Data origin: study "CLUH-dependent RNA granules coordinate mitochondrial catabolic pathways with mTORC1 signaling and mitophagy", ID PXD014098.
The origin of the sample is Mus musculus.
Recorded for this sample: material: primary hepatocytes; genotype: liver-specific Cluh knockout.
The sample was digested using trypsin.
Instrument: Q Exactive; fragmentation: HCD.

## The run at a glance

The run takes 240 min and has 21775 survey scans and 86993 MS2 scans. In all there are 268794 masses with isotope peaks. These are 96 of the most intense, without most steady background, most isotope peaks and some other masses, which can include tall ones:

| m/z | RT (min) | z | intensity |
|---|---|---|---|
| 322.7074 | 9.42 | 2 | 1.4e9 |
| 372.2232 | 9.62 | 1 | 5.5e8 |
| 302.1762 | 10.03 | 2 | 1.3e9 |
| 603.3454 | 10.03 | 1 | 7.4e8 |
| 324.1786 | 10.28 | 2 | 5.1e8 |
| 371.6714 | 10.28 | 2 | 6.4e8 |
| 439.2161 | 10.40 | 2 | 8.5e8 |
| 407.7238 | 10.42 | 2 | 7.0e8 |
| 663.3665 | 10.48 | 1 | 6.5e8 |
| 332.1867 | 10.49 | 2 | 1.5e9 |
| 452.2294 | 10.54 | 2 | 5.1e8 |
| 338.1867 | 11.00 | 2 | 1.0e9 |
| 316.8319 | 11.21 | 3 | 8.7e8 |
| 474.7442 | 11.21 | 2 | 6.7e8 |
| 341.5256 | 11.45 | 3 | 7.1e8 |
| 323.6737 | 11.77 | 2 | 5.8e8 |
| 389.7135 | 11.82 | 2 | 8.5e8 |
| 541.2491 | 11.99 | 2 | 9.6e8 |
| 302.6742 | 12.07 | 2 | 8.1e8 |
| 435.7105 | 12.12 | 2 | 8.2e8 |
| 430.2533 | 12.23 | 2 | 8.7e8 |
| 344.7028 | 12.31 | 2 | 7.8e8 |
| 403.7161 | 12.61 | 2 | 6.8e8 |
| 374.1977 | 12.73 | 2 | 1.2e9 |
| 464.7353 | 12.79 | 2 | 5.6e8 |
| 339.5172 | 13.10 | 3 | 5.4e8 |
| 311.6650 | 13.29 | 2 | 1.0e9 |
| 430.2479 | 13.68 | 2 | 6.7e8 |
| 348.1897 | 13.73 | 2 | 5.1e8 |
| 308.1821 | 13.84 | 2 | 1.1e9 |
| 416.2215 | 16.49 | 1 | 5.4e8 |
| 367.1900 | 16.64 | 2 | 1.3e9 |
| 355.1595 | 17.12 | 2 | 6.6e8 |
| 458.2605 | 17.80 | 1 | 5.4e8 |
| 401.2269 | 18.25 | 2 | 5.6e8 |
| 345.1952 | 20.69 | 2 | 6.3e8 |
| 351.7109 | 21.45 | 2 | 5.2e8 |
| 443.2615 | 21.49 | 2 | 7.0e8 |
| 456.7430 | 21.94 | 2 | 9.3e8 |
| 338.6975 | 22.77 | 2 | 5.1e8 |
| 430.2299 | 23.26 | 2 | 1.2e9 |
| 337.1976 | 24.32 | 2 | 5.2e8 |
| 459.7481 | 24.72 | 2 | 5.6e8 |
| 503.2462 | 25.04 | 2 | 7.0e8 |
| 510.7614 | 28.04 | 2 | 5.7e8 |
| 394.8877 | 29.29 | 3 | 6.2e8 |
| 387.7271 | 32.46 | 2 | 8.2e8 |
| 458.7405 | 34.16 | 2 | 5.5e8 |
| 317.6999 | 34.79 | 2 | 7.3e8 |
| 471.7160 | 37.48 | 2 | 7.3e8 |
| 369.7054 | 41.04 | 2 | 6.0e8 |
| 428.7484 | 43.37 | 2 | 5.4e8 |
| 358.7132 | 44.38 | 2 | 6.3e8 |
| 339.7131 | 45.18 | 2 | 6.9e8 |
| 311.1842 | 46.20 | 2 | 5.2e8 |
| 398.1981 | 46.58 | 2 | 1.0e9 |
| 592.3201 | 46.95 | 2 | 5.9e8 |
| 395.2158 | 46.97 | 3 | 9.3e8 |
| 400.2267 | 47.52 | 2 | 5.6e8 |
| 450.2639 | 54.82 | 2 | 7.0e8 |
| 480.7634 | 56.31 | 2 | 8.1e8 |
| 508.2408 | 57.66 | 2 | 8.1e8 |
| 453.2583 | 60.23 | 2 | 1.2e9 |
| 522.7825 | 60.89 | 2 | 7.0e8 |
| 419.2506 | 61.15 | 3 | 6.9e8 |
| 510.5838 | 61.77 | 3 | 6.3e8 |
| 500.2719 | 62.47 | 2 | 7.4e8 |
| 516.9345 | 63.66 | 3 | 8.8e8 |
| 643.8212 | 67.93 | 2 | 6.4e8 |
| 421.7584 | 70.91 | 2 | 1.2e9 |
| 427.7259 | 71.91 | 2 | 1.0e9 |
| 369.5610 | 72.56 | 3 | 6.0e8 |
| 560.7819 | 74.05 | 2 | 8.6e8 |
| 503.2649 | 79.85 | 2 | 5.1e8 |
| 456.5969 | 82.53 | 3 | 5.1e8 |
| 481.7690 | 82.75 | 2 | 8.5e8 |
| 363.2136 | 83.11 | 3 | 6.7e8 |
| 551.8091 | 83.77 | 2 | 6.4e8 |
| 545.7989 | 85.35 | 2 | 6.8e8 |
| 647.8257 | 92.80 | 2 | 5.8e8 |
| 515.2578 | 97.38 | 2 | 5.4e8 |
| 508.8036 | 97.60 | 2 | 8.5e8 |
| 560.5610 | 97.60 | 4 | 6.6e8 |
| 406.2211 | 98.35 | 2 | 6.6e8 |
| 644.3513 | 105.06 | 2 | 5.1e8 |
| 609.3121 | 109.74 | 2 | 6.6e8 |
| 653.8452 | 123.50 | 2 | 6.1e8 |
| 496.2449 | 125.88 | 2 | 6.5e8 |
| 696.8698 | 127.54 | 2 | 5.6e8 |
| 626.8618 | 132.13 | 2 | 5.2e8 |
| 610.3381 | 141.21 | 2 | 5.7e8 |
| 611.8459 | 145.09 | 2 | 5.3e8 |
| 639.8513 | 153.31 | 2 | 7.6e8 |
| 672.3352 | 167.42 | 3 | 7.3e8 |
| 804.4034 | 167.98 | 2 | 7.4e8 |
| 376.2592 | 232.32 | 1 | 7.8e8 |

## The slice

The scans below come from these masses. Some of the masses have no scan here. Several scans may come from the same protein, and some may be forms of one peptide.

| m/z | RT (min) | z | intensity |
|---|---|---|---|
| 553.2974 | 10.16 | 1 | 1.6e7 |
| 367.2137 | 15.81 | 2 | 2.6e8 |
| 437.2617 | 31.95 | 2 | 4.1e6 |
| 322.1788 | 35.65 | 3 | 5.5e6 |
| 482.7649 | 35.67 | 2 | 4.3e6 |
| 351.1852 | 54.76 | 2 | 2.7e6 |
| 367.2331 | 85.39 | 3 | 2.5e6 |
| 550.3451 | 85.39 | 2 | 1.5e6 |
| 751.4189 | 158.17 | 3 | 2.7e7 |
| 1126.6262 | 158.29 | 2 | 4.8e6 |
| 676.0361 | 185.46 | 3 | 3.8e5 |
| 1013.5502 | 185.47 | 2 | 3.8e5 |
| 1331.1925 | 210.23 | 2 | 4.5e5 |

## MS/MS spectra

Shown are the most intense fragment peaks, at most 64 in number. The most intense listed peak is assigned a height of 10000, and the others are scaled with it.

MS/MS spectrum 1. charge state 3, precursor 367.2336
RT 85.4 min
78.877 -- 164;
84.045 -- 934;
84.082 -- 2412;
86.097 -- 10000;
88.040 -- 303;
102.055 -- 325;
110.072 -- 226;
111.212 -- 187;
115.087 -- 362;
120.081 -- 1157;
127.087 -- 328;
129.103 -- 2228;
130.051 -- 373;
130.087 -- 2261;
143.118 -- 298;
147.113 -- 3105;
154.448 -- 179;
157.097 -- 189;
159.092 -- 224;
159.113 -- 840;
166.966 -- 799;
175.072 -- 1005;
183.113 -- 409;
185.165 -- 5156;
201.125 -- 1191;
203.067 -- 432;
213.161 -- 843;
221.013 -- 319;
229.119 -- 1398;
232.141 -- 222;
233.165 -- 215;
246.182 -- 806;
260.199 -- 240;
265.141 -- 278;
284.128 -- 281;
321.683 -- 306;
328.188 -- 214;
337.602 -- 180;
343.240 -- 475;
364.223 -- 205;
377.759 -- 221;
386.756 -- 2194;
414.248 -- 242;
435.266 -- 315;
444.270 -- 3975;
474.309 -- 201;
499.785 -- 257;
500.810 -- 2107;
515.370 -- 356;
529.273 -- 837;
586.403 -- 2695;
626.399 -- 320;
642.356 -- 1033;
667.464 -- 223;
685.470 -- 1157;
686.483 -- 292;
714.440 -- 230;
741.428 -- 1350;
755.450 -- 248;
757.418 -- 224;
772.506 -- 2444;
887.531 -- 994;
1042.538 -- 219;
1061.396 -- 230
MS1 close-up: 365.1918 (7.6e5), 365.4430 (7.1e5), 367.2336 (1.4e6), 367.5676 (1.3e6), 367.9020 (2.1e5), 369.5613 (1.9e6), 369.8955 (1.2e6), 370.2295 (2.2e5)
Peaks accounted for: 147.11 (y1) | 246.18 (y2) | 515.37 (y4) | 586.40 (y5) | 685.47 (y6) | 343.24 (y6^2+) | 772.51 (y7) | 386.76 (y7^2+) | 887.53 (y8) | 444.27 (y8^2+) | 500.81 (y9^2+) | 213.16 (b2) | 328.19 (b3) | 741.43 (b7) | 129.10 (y1-18) | 130.09 (y1-17) | 435.27 (y8-18^2+) | 185.17 (a2) | 175.07 (internal DS-28) | 201.13 (internal LD-28) | 203.07 (internal DS) | 229.12 (internal LD) | 414.25 (internal SVAR) | 84.08 (imm K-17) | 86.10 (imm L/I) | 88.04 (imm D)
Leading candidate: VLDSVARIVK (confidence 0.99)
Protein: CDGSH iron-sulfur domain-containing protein 2 (Cisd2, Q9CQB5)

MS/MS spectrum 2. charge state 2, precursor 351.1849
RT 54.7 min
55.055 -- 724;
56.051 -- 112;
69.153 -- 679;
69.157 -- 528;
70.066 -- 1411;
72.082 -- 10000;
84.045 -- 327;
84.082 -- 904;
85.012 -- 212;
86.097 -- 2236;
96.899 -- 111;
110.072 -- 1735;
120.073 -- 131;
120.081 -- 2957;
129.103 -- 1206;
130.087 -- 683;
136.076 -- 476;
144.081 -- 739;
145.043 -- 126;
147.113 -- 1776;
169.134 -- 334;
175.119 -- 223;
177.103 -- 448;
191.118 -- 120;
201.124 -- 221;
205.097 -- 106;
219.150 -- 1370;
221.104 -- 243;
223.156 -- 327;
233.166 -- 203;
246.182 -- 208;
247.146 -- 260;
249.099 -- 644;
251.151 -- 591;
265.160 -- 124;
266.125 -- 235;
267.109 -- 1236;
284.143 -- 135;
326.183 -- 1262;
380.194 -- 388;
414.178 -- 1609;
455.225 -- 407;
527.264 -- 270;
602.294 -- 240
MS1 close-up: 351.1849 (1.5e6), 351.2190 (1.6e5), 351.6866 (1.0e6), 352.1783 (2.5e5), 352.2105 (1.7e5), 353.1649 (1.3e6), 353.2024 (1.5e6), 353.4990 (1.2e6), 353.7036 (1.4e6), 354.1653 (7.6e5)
Peaks accounted for: no ion series assigned
Leading candidate: no peptide assigned

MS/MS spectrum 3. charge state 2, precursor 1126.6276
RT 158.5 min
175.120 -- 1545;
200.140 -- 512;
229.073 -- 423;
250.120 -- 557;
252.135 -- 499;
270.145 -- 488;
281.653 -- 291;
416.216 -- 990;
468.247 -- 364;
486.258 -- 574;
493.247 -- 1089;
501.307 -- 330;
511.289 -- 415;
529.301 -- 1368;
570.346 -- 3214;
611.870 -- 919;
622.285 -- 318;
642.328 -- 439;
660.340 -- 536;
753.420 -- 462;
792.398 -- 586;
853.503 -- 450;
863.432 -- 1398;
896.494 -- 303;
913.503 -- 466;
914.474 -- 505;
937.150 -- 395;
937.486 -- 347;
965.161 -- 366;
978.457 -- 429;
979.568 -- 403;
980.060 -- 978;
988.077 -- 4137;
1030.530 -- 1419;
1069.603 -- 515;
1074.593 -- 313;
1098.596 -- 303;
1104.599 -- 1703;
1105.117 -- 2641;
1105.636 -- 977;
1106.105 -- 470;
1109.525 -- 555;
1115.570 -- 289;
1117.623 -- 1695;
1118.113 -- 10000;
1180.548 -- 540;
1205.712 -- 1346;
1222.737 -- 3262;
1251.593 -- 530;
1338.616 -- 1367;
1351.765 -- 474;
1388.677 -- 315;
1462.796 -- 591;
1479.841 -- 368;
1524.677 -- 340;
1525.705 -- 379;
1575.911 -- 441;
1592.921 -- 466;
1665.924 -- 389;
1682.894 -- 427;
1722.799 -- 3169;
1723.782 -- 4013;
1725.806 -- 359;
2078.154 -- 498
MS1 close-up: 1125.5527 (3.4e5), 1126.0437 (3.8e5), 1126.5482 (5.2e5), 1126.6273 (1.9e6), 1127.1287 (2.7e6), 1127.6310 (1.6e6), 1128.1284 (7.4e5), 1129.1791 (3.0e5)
Peaks accounted for: 175.12 (y1) | 570.35 (y5) | 1222.74 (y11) | 611.87 (y11^2+) | 1351.77 (y12) | 1479.84 (y13) | 1592.92 (y14) | 853.50 (y15^2+) | 988.08 (y18^2+) | 1069.60 (y19^2+) | 660.34 (b6) | 1030.53 (b9) | 1682.89 (b15) | 2078.15 (b19) | 896.49 (y8-17) | 1205.71 (y11-17) | 1462.80 (y13-17) | 1575.91 (y14-17) | 979.57 (y18-17^2+) | 642.33 (b6-18) | 250.12 (a2) | 1117.62 (precursor-18^2+) | 1118.11 (precursor-17^2+) | 252.14 (internal PAT-18) | 270.15 (internal PAT) | 468.25 (internal IQEP)
Leading candidate: NYPATIIQEPLVLTEPARAR (confidence 0.90)
Protein: Dimethylglycine dehydrogenase, mitochondrial (Dmgdh, Q9DBT9)

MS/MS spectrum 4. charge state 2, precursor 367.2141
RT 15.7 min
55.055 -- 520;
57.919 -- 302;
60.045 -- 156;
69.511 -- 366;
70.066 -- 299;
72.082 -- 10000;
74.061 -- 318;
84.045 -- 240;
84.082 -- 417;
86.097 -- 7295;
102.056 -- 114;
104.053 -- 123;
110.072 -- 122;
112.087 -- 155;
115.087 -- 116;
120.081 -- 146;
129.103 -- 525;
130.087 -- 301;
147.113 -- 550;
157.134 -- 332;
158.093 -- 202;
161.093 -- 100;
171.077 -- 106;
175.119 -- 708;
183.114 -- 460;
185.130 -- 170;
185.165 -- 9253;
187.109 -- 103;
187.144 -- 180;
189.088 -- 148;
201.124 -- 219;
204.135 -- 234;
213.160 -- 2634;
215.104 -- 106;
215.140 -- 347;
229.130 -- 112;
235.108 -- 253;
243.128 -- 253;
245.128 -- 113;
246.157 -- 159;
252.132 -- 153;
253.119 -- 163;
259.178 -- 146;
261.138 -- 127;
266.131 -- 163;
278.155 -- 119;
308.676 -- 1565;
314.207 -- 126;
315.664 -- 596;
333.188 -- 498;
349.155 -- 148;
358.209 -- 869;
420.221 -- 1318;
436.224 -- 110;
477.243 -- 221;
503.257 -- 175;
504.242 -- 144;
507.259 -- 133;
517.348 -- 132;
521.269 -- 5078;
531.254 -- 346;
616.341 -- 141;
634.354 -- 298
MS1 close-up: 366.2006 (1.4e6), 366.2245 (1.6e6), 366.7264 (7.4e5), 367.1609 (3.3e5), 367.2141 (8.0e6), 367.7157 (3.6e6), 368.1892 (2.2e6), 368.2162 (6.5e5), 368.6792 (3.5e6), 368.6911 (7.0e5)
Peaks accounted for: 175.12 (y1) | 246.16 (y2) | 333.19 (y3) | 420.22 (y4) | 201.12 (b2) | 314.21 (b3) | 158.09 (y1-17) | 229.13 (y2-17) | 183.11 (b2-18) | 74.06 (a1) | 358.21 (precursor-18^2+) | 185.17 (internal VL-28) | 213.16 (internal VL) | 60.05 (imm S) | 72.08 (imm V) | 86.10 (imm L/I) | 112.09 (imm R-17)
Leading candidate: TVLSSAR (confidence 0.55)
Protein: Ral GTPase-activating protein subunit alpha-1 (Ralgapa1, Q6GYP7), if the peptide is right

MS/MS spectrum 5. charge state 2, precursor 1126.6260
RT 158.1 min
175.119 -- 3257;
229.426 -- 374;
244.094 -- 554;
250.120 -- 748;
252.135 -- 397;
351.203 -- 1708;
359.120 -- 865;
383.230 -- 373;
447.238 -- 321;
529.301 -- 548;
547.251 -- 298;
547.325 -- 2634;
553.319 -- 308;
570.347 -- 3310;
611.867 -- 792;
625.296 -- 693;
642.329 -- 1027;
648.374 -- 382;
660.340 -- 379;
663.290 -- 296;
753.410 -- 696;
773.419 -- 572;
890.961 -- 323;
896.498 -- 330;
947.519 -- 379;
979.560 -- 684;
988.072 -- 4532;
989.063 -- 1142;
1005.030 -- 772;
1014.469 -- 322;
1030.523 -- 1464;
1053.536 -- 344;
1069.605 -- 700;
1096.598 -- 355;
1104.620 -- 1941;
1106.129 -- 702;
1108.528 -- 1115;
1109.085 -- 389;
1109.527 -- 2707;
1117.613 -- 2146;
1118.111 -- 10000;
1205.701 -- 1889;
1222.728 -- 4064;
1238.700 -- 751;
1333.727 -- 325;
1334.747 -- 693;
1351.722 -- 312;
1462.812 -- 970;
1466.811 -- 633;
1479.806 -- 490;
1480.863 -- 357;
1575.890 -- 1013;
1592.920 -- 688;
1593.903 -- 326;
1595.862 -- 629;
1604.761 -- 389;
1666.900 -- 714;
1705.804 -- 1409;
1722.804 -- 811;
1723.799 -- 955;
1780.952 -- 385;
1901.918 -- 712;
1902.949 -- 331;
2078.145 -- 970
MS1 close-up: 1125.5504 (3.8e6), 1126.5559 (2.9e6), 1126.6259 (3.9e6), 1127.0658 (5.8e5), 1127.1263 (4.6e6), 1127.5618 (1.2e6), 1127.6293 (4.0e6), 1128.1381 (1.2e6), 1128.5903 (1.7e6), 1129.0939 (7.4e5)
Same precursor as scan 3 and at about the same time. The peaks in common include that scan's b19, y1, y5, y11, y11^2+, y14, y18^2+ and y19^2+.
Peaks accounted for: 175.12 (y1) | 570.35 (y5) | 1222.73 (y11) | 611.87 (y11^2+) | 1592.92 (y14) | 988.07 (y18^2+) | 1069.61 (y19^2+) | 547.25 (b5) | 660.34 (b6) | 773.42 (b7) | 1030.52 (b9) | 2078.15 (b19) | 553.32 (y5-17) | 896.50 (y8-17) | 1205.70 (y11-17) | 1334.75 (y12-17) | 1462.81 (y13-17) | 1575.89 (y14-17) | 979.56 (y18-17^2+) | 642.33 (b6-18) | 250.12 (a2) | 1117.61 (precursor-18^2+) | 1118.11 (precursor-17^2+) | 383.23 (internal PATI)
Leading candidate: NYPATIIQEPLVLTEPARAR (confidence 0.90)
Protein: Dimethylglycine dehydrogenase, mitochondrial (Dmgdh, Q9DBT9)

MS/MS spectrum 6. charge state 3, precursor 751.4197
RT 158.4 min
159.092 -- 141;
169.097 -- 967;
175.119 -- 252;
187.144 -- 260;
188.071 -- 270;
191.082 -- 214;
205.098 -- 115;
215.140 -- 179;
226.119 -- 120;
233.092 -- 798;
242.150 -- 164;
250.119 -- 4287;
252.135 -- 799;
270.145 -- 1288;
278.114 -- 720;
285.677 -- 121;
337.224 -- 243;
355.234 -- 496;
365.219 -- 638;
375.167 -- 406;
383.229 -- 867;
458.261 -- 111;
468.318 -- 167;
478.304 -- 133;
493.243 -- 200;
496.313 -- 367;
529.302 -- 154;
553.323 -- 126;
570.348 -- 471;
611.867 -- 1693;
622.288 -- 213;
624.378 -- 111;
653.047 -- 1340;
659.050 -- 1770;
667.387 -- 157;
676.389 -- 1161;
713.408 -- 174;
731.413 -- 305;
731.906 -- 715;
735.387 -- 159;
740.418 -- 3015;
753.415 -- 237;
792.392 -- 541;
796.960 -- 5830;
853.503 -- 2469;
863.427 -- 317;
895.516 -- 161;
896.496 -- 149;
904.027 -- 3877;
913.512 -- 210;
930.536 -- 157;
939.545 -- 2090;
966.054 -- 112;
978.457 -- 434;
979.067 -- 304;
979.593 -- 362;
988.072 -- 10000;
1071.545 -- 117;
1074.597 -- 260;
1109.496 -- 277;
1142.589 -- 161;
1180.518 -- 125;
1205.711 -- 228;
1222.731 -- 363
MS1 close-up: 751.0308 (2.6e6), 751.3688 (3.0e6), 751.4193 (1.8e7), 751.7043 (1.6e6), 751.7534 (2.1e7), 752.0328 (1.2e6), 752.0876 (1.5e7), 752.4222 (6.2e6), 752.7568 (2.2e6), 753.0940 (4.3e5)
The same neutral mass as scan 5, at another charge and at about the same time. Recurring here: that scan's y1, y5, y11, y11^2+ and y18^2+.
Peaks accounted for: 175.12 (y1) | 570.35 (y5) | 285.68 (y5^2+) | 1222.73 (y11) | 611.87 (y11^2+) | 676.39 (y12^2+) | 740.42 (y13^2+) | 796.96 (y14^2+) | 853.50 (y15^2+) | 904.03 (y16^2+) | 939.55 (y17^2+) | 988.07 (y18^2+) | 659.05 (y18^3+) | 713.41 (y19^3+) | 278.11 (b2) | 375.17 (b3) | 553.32 (y5-17) | 895.52 (y8-18) | 896.50 (y8-17) | 1205.71 (y11-17) | 667.39 (y12-18^2+) | 731.41 (y13-18^2+) | 731.91 (y13-17^2+) | 930.54 (y17-18^2+) | 979.07 (y18-18^2+) | 250.12 (a2) | 169.10 (internal PA) | 187.14 (internal TI-28) | 215.14 (internal TI) | 242.15 (internal IQ) | 252.14 (internal PAT-18) | 270.15 (internal PAT) | 355.23 (internal IIQ) | 383.23 (internal PATI) | 496.31 (internal PATII)
Leading candidate: NYPATIIQEPLVLTEPARAR (confidence 0.99)
Protein: Dimethylglycine dehydrogenase, mitochondrial (Dmgdh, Q9DBT9)

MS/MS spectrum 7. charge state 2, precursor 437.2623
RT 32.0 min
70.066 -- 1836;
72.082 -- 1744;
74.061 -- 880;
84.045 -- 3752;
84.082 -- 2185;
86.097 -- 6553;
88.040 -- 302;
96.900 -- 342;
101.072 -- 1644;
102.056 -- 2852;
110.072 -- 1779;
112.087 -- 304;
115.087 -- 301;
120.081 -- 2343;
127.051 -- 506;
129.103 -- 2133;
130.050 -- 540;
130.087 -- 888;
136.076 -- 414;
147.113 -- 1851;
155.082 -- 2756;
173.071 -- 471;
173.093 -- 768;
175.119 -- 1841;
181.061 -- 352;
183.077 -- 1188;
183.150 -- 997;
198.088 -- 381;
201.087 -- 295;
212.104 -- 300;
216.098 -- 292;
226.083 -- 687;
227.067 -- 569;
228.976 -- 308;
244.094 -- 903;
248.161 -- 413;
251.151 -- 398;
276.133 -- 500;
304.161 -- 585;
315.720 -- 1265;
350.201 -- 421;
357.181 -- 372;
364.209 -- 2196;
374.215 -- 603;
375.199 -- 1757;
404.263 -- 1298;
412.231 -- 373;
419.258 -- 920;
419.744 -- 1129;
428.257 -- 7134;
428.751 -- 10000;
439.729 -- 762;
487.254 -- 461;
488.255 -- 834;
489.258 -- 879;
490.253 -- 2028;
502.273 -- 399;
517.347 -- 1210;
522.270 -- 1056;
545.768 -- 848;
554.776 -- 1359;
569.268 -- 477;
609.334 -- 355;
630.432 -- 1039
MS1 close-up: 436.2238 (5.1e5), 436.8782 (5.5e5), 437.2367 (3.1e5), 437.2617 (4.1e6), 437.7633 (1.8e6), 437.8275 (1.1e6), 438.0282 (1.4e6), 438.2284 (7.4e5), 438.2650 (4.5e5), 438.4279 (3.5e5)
Peaks accounted for: 147.11 (y1) | 248.16 (y2) | 404.26 (y3) | 517.35 (y4) | 630.43 (y5) | 315.72 (y5^2+) | 244.09 (b2) | 357.18 (b3) | 364.21 (b6^2+) | 129.10 (y1-18) | 130.09 (y1-17) | 226.08 (b2-18) | 227.07 (b2-17) | 609.33 (b5-17) | 101.07 (a1) | 216.10 (a2) | 428.26 (precursor-18^2+) | 428.75 (precursor-17^2+) | 74.06 (imm T) | 84.05 (imm Q-17) | 84.08 (imm K-17) | 86.10 (imm L/I) | 88.04 (imm D) | 112.09 (imm R-17)
Leading candidate: QDLLRTK (confidence 0.98)
Protein: SEC14-like protein 2 (Sec14l2, Q99J08)

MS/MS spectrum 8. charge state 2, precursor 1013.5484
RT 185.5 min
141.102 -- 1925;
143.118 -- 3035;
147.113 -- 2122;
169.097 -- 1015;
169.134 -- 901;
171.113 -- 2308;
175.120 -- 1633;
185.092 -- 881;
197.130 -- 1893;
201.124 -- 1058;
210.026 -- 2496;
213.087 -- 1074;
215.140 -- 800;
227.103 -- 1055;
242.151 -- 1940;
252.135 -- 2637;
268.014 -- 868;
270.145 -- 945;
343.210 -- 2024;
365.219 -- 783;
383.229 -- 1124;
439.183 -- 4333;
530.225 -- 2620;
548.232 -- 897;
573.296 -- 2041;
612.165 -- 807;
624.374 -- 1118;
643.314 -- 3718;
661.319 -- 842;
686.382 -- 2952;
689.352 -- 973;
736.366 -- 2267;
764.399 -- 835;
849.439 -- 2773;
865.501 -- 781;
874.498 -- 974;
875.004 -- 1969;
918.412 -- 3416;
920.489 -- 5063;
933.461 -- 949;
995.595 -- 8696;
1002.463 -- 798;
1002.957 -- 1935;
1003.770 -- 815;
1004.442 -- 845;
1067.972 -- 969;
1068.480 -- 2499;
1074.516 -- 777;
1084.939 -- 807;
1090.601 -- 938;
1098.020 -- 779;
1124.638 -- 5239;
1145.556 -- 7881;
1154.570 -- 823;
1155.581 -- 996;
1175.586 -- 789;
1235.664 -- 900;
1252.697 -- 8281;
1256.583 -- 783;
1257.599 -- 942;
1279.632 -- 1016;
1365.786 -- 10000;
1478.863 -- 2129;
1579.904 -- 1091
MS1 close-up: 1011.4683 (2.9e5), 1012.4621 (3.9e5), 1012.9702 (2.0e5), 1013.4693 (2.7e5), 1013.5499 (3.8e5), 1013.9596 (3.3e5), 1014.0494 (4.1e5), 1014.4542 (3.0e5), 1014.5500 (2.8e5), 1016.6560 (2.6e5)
Peaks accounted for: 175.12 (y1) | 343.21 (y3) | 573.30 (y5) | 686.38 (y6) | 995.60 (y9) | 1124.64 (y10) | 1252.70 (y11) | 1365.79 (y12) | 1478.86 (y13) | 1579.90 (y14) | 874.50 (y16^2+) | 548.23 (b5) | 661.32 (b6) | 1235.66 (y11-17) | 865.50 (y16-18^2+) | 530.23 (b5-18) | 643.31 (b6-18) | 141.10 (internal PA-28) | 169.10 (internal PA) | 197.13 (internal TI-18) | 215.14 (internal TI) | 227.10 (internal EP) | 242.15 (internal IQ) | 252.14 (internal PAT-18) | 270.15 (internal PAT) | 383.23 (internal PATI) | 624.37 (internal PATIIQ) | 875.00 (y16^2+ iso1)
Leading candidate: N(deam)YPATIIQEPLVLTEPAR (confidence 0.95)
Protein: Dimethylglycine dehydrogenase, mitochondrial (Dmgdh, Q9DBT9)

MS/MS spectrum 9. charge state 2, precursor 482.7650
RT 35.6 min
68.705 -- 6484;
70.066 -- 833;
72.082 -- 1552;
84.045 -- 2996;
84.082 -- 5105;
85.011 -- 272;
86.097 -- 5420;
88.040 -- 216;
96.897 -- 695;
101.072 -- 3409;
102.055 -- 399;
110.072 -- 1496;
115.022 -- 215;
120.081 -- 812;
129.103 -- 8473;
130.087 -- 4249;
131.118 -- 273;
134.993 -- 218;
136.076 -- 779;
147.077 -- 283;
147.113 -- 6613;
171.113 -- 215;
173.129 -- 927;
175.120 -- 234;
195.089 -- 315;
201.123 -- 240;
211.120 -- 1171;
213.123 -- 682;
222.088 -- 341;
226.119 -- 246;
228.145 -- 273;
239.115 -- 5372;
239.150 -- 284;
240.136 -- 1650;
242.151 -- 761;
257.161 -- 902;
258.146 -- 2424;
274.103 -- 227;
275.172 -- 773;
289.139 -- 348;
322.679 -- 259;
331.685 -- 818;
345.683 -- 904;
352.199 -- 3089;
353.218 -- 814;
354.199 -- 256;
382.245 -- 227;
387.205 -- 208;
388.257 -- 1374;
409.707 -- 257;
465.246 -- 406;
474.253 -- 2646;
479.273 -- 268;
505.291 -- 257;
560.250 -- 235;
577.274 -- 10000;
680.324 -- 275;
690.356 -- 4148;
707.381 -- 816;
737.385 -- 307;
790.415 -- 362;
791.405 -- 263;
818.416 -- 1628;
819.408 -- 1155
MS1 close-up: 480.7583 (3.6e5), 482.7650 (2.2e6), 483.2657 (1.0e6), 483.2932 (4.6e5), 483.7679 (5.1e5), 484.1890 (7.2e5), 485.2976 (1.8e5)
Peaks accounted for: 147.11 (y1) | 275.17 (y2) | 388.26 (y3) | 737.39 (y6) | 228.15 (b2) | 577.27 (b5) | 289.14 (b5^2+) | 690.36 (b6) | 345.68 (b6^2+) | 818.42 (b7) | 129.10 (y1-18) | 130.09 (y1-17) | 257.16 (y2-18) | 258.15 (y2-17) | 211.12 (b2-17) | 560.25 (b5-17) | 474.25 (precursor-17^2+) | 242.15 (internal LQ) | 84.05 (imm Q-17) | 84.08 (imm K-17) | 86.10 (imm L/I) | 88.04 (imm D) | 101.07 (imm Q) | 120.08 (imm F)
Leading candidate: ARSFDLQK (confidence 0.95)
Protein: SEC14-like protein 2 (Sec14l2, Q99J08)

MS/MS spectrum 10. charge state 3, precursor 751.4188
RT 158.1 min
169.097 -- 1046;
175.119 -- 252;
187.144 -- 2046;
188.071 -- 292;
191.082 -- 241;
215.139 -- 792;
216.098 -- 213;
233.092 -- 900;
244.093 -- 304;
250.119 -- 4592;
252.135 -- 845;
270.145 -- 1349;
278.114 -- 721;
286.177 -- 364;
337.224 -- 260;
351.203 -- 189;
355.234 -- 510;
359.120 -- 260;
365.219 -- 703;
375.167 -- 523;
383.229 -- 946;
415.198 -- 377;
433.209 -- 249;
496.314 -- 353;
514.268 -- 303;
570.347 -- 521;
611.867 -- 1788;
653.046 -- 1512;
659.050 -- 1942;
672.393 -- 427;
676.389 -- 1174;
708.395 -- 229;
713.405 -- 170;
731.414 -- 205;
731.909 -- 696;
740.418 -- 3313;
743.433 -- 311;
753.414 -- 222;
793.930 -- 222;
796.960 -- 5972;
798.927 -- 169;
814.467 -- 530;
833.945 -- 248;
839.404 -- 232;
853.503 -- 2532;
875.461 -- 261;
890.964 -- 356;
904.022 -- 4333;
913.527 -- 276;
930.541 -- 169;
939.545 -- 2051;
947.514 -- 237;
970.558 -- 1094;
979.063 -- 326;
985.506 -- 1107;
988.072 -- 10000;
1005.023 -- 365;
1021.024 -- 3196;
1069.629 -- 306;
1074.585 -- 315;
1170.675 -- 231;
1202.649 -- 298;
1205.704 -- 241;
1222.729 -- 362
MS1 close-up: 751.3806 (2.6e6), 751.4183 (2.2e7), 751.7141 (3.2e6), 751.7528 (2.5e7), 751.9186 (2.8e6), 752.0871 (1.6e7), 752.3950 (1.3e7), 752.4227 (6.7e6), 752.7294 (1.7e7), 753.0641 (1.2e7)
Same precursor as scan 6 and at about the same time. The peaks in common include scan 6's y13^2+, y14^2+, y15^2+, y16^2+, y17^2+, y18^2+, y18^3+ and y19^3+.
Peaks accounted for: 175.12 (y1) | 570.35 (y5) | 913.53 (y8) | 1222.73 (y11) | 611.87 (y11^2+) | 676.39 (y12^2+) | 740.42 (y13^2+) | 796.96 (y14^2+) | 853.50 (y15^2+) | 904.02 (y16^2+) | 939.55 (y17^2+) | 988.07 (y18^2+) | 659.05 (y18^3+) | 713.41 (y19^3+) | 278.11 (b2) | 375.17 (b3) | 1205.70 (y11-17) | 731.41 (y13-18^2+) | 731.91 (y13-17^2+) | 930.54 (y17-18^2+) | 979.06 (y18-18^2+) | 250.12 (a2) | 169.10 (internal PA) | 187.14 (internal TI-28) | 215.14 (internal TI) | 252.14 (internal PAT-18) | 270.15 (internal PAT) | 286.18 (internal ATI) | 355.23 (internal IIQ) | 383.23 (internal PATI) | 433.21 (internal YPAT) | 496.31 (internal PATII)
Leading candidate: NYPATIIQEPLVLTEPARAR (confidence 0.99)
Protein: Dimethylglycine dehydrogenase, mitochondrial (Dmgdh, Q9DBT9)

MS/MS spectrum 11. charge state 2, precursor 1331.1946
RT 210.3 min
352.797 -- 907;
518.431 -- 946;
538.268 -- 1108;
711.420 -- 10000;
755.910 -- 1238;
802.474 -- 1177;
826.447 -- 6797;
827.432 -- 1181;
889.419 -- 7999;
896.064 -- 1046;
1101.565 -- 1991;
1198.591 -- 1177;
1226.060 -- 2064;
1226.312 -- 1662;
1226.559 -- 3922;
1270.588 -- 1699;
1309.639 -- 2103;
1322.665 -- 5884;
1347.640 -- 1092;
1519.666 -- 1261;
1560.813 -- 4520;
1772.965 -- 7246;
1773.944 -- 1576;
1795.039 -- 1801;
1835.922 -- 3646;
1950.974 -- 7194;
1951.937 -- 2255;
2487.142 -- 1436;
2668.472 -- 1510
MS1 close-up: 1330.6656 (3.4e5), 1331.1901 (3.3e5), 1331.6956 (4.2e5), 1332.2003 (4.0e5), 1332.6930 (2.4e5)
Peaks accounted for: 711.42 (y5) | 826.45 (y6) | 1560.81 (y13) | 1772.97 (y15) | 889.42 (b7) | 1101.57 (b9) | 1835.92 (b16) | 1950.97 (b17) | 1322.67 (precursor-17^2+)
Leading candidate: FRENVQDVLPTLPNPDDYFLLR (confidence 0.60)
Protein: SEC14-like protein 2 (Sec14l2, Q99J08), if the peptide is right

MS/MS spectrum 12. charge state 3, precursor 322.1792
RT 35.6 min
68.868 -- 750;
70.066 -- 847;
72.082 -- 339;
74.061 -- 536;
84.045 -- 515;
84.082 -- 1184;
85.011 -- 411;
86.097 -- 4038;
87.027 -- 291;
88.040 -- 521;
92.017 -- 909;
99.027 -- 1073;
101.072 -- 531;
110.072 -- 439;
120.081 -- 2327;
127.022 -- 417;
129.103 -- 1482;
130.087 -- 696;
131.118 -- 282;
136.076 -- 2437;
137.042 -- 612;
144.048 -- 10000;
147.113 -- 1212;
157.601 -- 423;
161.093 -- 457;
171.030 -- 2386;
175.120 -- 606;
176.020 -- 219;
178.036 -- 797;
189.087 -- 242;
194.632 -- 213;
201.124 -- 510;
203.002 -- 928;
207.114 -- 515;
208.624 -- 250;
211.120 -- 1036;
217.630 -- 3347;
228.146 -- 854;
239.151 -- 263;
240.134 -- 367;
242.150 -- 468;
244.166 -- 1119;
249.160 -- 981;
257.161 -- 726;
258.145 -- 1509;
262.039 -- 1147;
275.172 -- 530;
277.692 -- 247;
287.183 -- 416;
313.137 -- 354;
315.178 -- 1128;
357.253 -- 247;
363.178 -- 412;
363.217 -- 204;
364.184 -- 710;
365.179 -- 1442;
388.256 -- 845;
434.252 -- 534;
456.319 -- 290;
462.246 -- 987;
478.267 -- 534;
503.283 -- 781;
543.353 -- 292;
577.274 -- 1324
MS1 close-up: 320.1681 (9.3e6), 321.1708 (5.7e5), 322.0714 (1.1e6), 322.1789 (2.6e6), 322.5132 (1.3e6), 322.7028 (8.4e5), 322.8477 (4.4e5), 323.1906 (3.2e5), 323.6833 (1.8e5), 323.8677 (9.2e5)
The same neutral mass as scan 9, in a different charge state and at about the same time. Recurring here: that scan's b2, b5, y1, y2 and y3.
Peaks accounted for: 147.11 (y1) | 74.06 (y1^2+) | 275.17 (y2) | 388.26 (y3) | 194.63 (y3^2+) | 503.28 (y4) | 228.15 (b2) | 315.18 (b3) | 462.25 (b4) | 577.27 (b5) | 129.10 (y1-18) | 130.09 (y1-17) | 257.16 (y2-18) | 258.15 (y2-17) | 211.12 (b2-17) | 287.18 (a3) | 434.25 (a4) | 84.05 (imm Q-17) | 84.08 (imm K-17) | 86.10 (imm L/I) | 88.04 (imm D) | 101.07 (imm Q) | 120.08 (imm F)
Leading candidate: ARSFDLQK (confidence 0.99)
Protein: SEC14-like protein 2 (Sec14l2, Q99J08)

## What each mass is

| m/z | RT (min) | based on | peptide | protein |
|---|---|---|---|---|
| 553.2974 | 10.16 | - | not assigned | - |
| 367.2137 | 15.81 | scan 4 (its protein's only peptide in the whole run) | TVLSSAR (uncertain) | Ralgapa1, if the peptide is right (rests on one peptide) |
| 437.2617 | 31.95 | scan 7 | QDLLRTK | Sec14l2 |
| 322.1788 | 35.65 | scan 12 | ARSFDLQK | Sec14l2 |
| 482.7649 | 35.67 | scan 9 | ARSFDLQK | Sec14l2 |
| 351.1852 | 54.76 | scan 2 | not assigned | - |
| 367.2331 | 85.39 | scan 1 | VLDSVARIVK | Cisd2 |
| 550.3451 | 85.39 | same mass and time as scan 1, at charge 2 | VLDSVARIVK | Cisd2 |
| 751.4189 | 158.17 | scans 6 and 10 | NYPATIIQEPLVLTEPARAR | Dmgdh |
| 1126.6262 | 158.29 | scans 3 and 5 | NYPATIIQEPLVLTEPARAR | Dmgdh |
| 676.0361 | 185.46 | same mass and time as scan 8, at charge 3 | N(deam)YPATIIQEPLVLTEPAR | Dmgdh |
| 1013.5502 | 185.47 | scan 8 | N(deam)YPATIIQEPLVLTEPAR | Dmgdh |
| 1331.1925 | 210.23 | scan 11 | FRENVQDVLPTLPNPDDYFLLR (uncertain) | Sec14l2, if the peptide is right |

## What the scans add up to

- Scans 3, 5, 6, 8 and 10: 2 peptides of Dimethylglycine dehydrogenase, mitochondrial (Dmgdh, Q9DBT9). These scans cover residues 830-849 of its 869 residues.
- Scans 7, 9 and 12: 2 peptides of SEC14-like protein 2 (Sec14l2, Q99J08). These scans cover residues 44-51 and 118-124 of its 403 residues. Scan 11 may belong here too.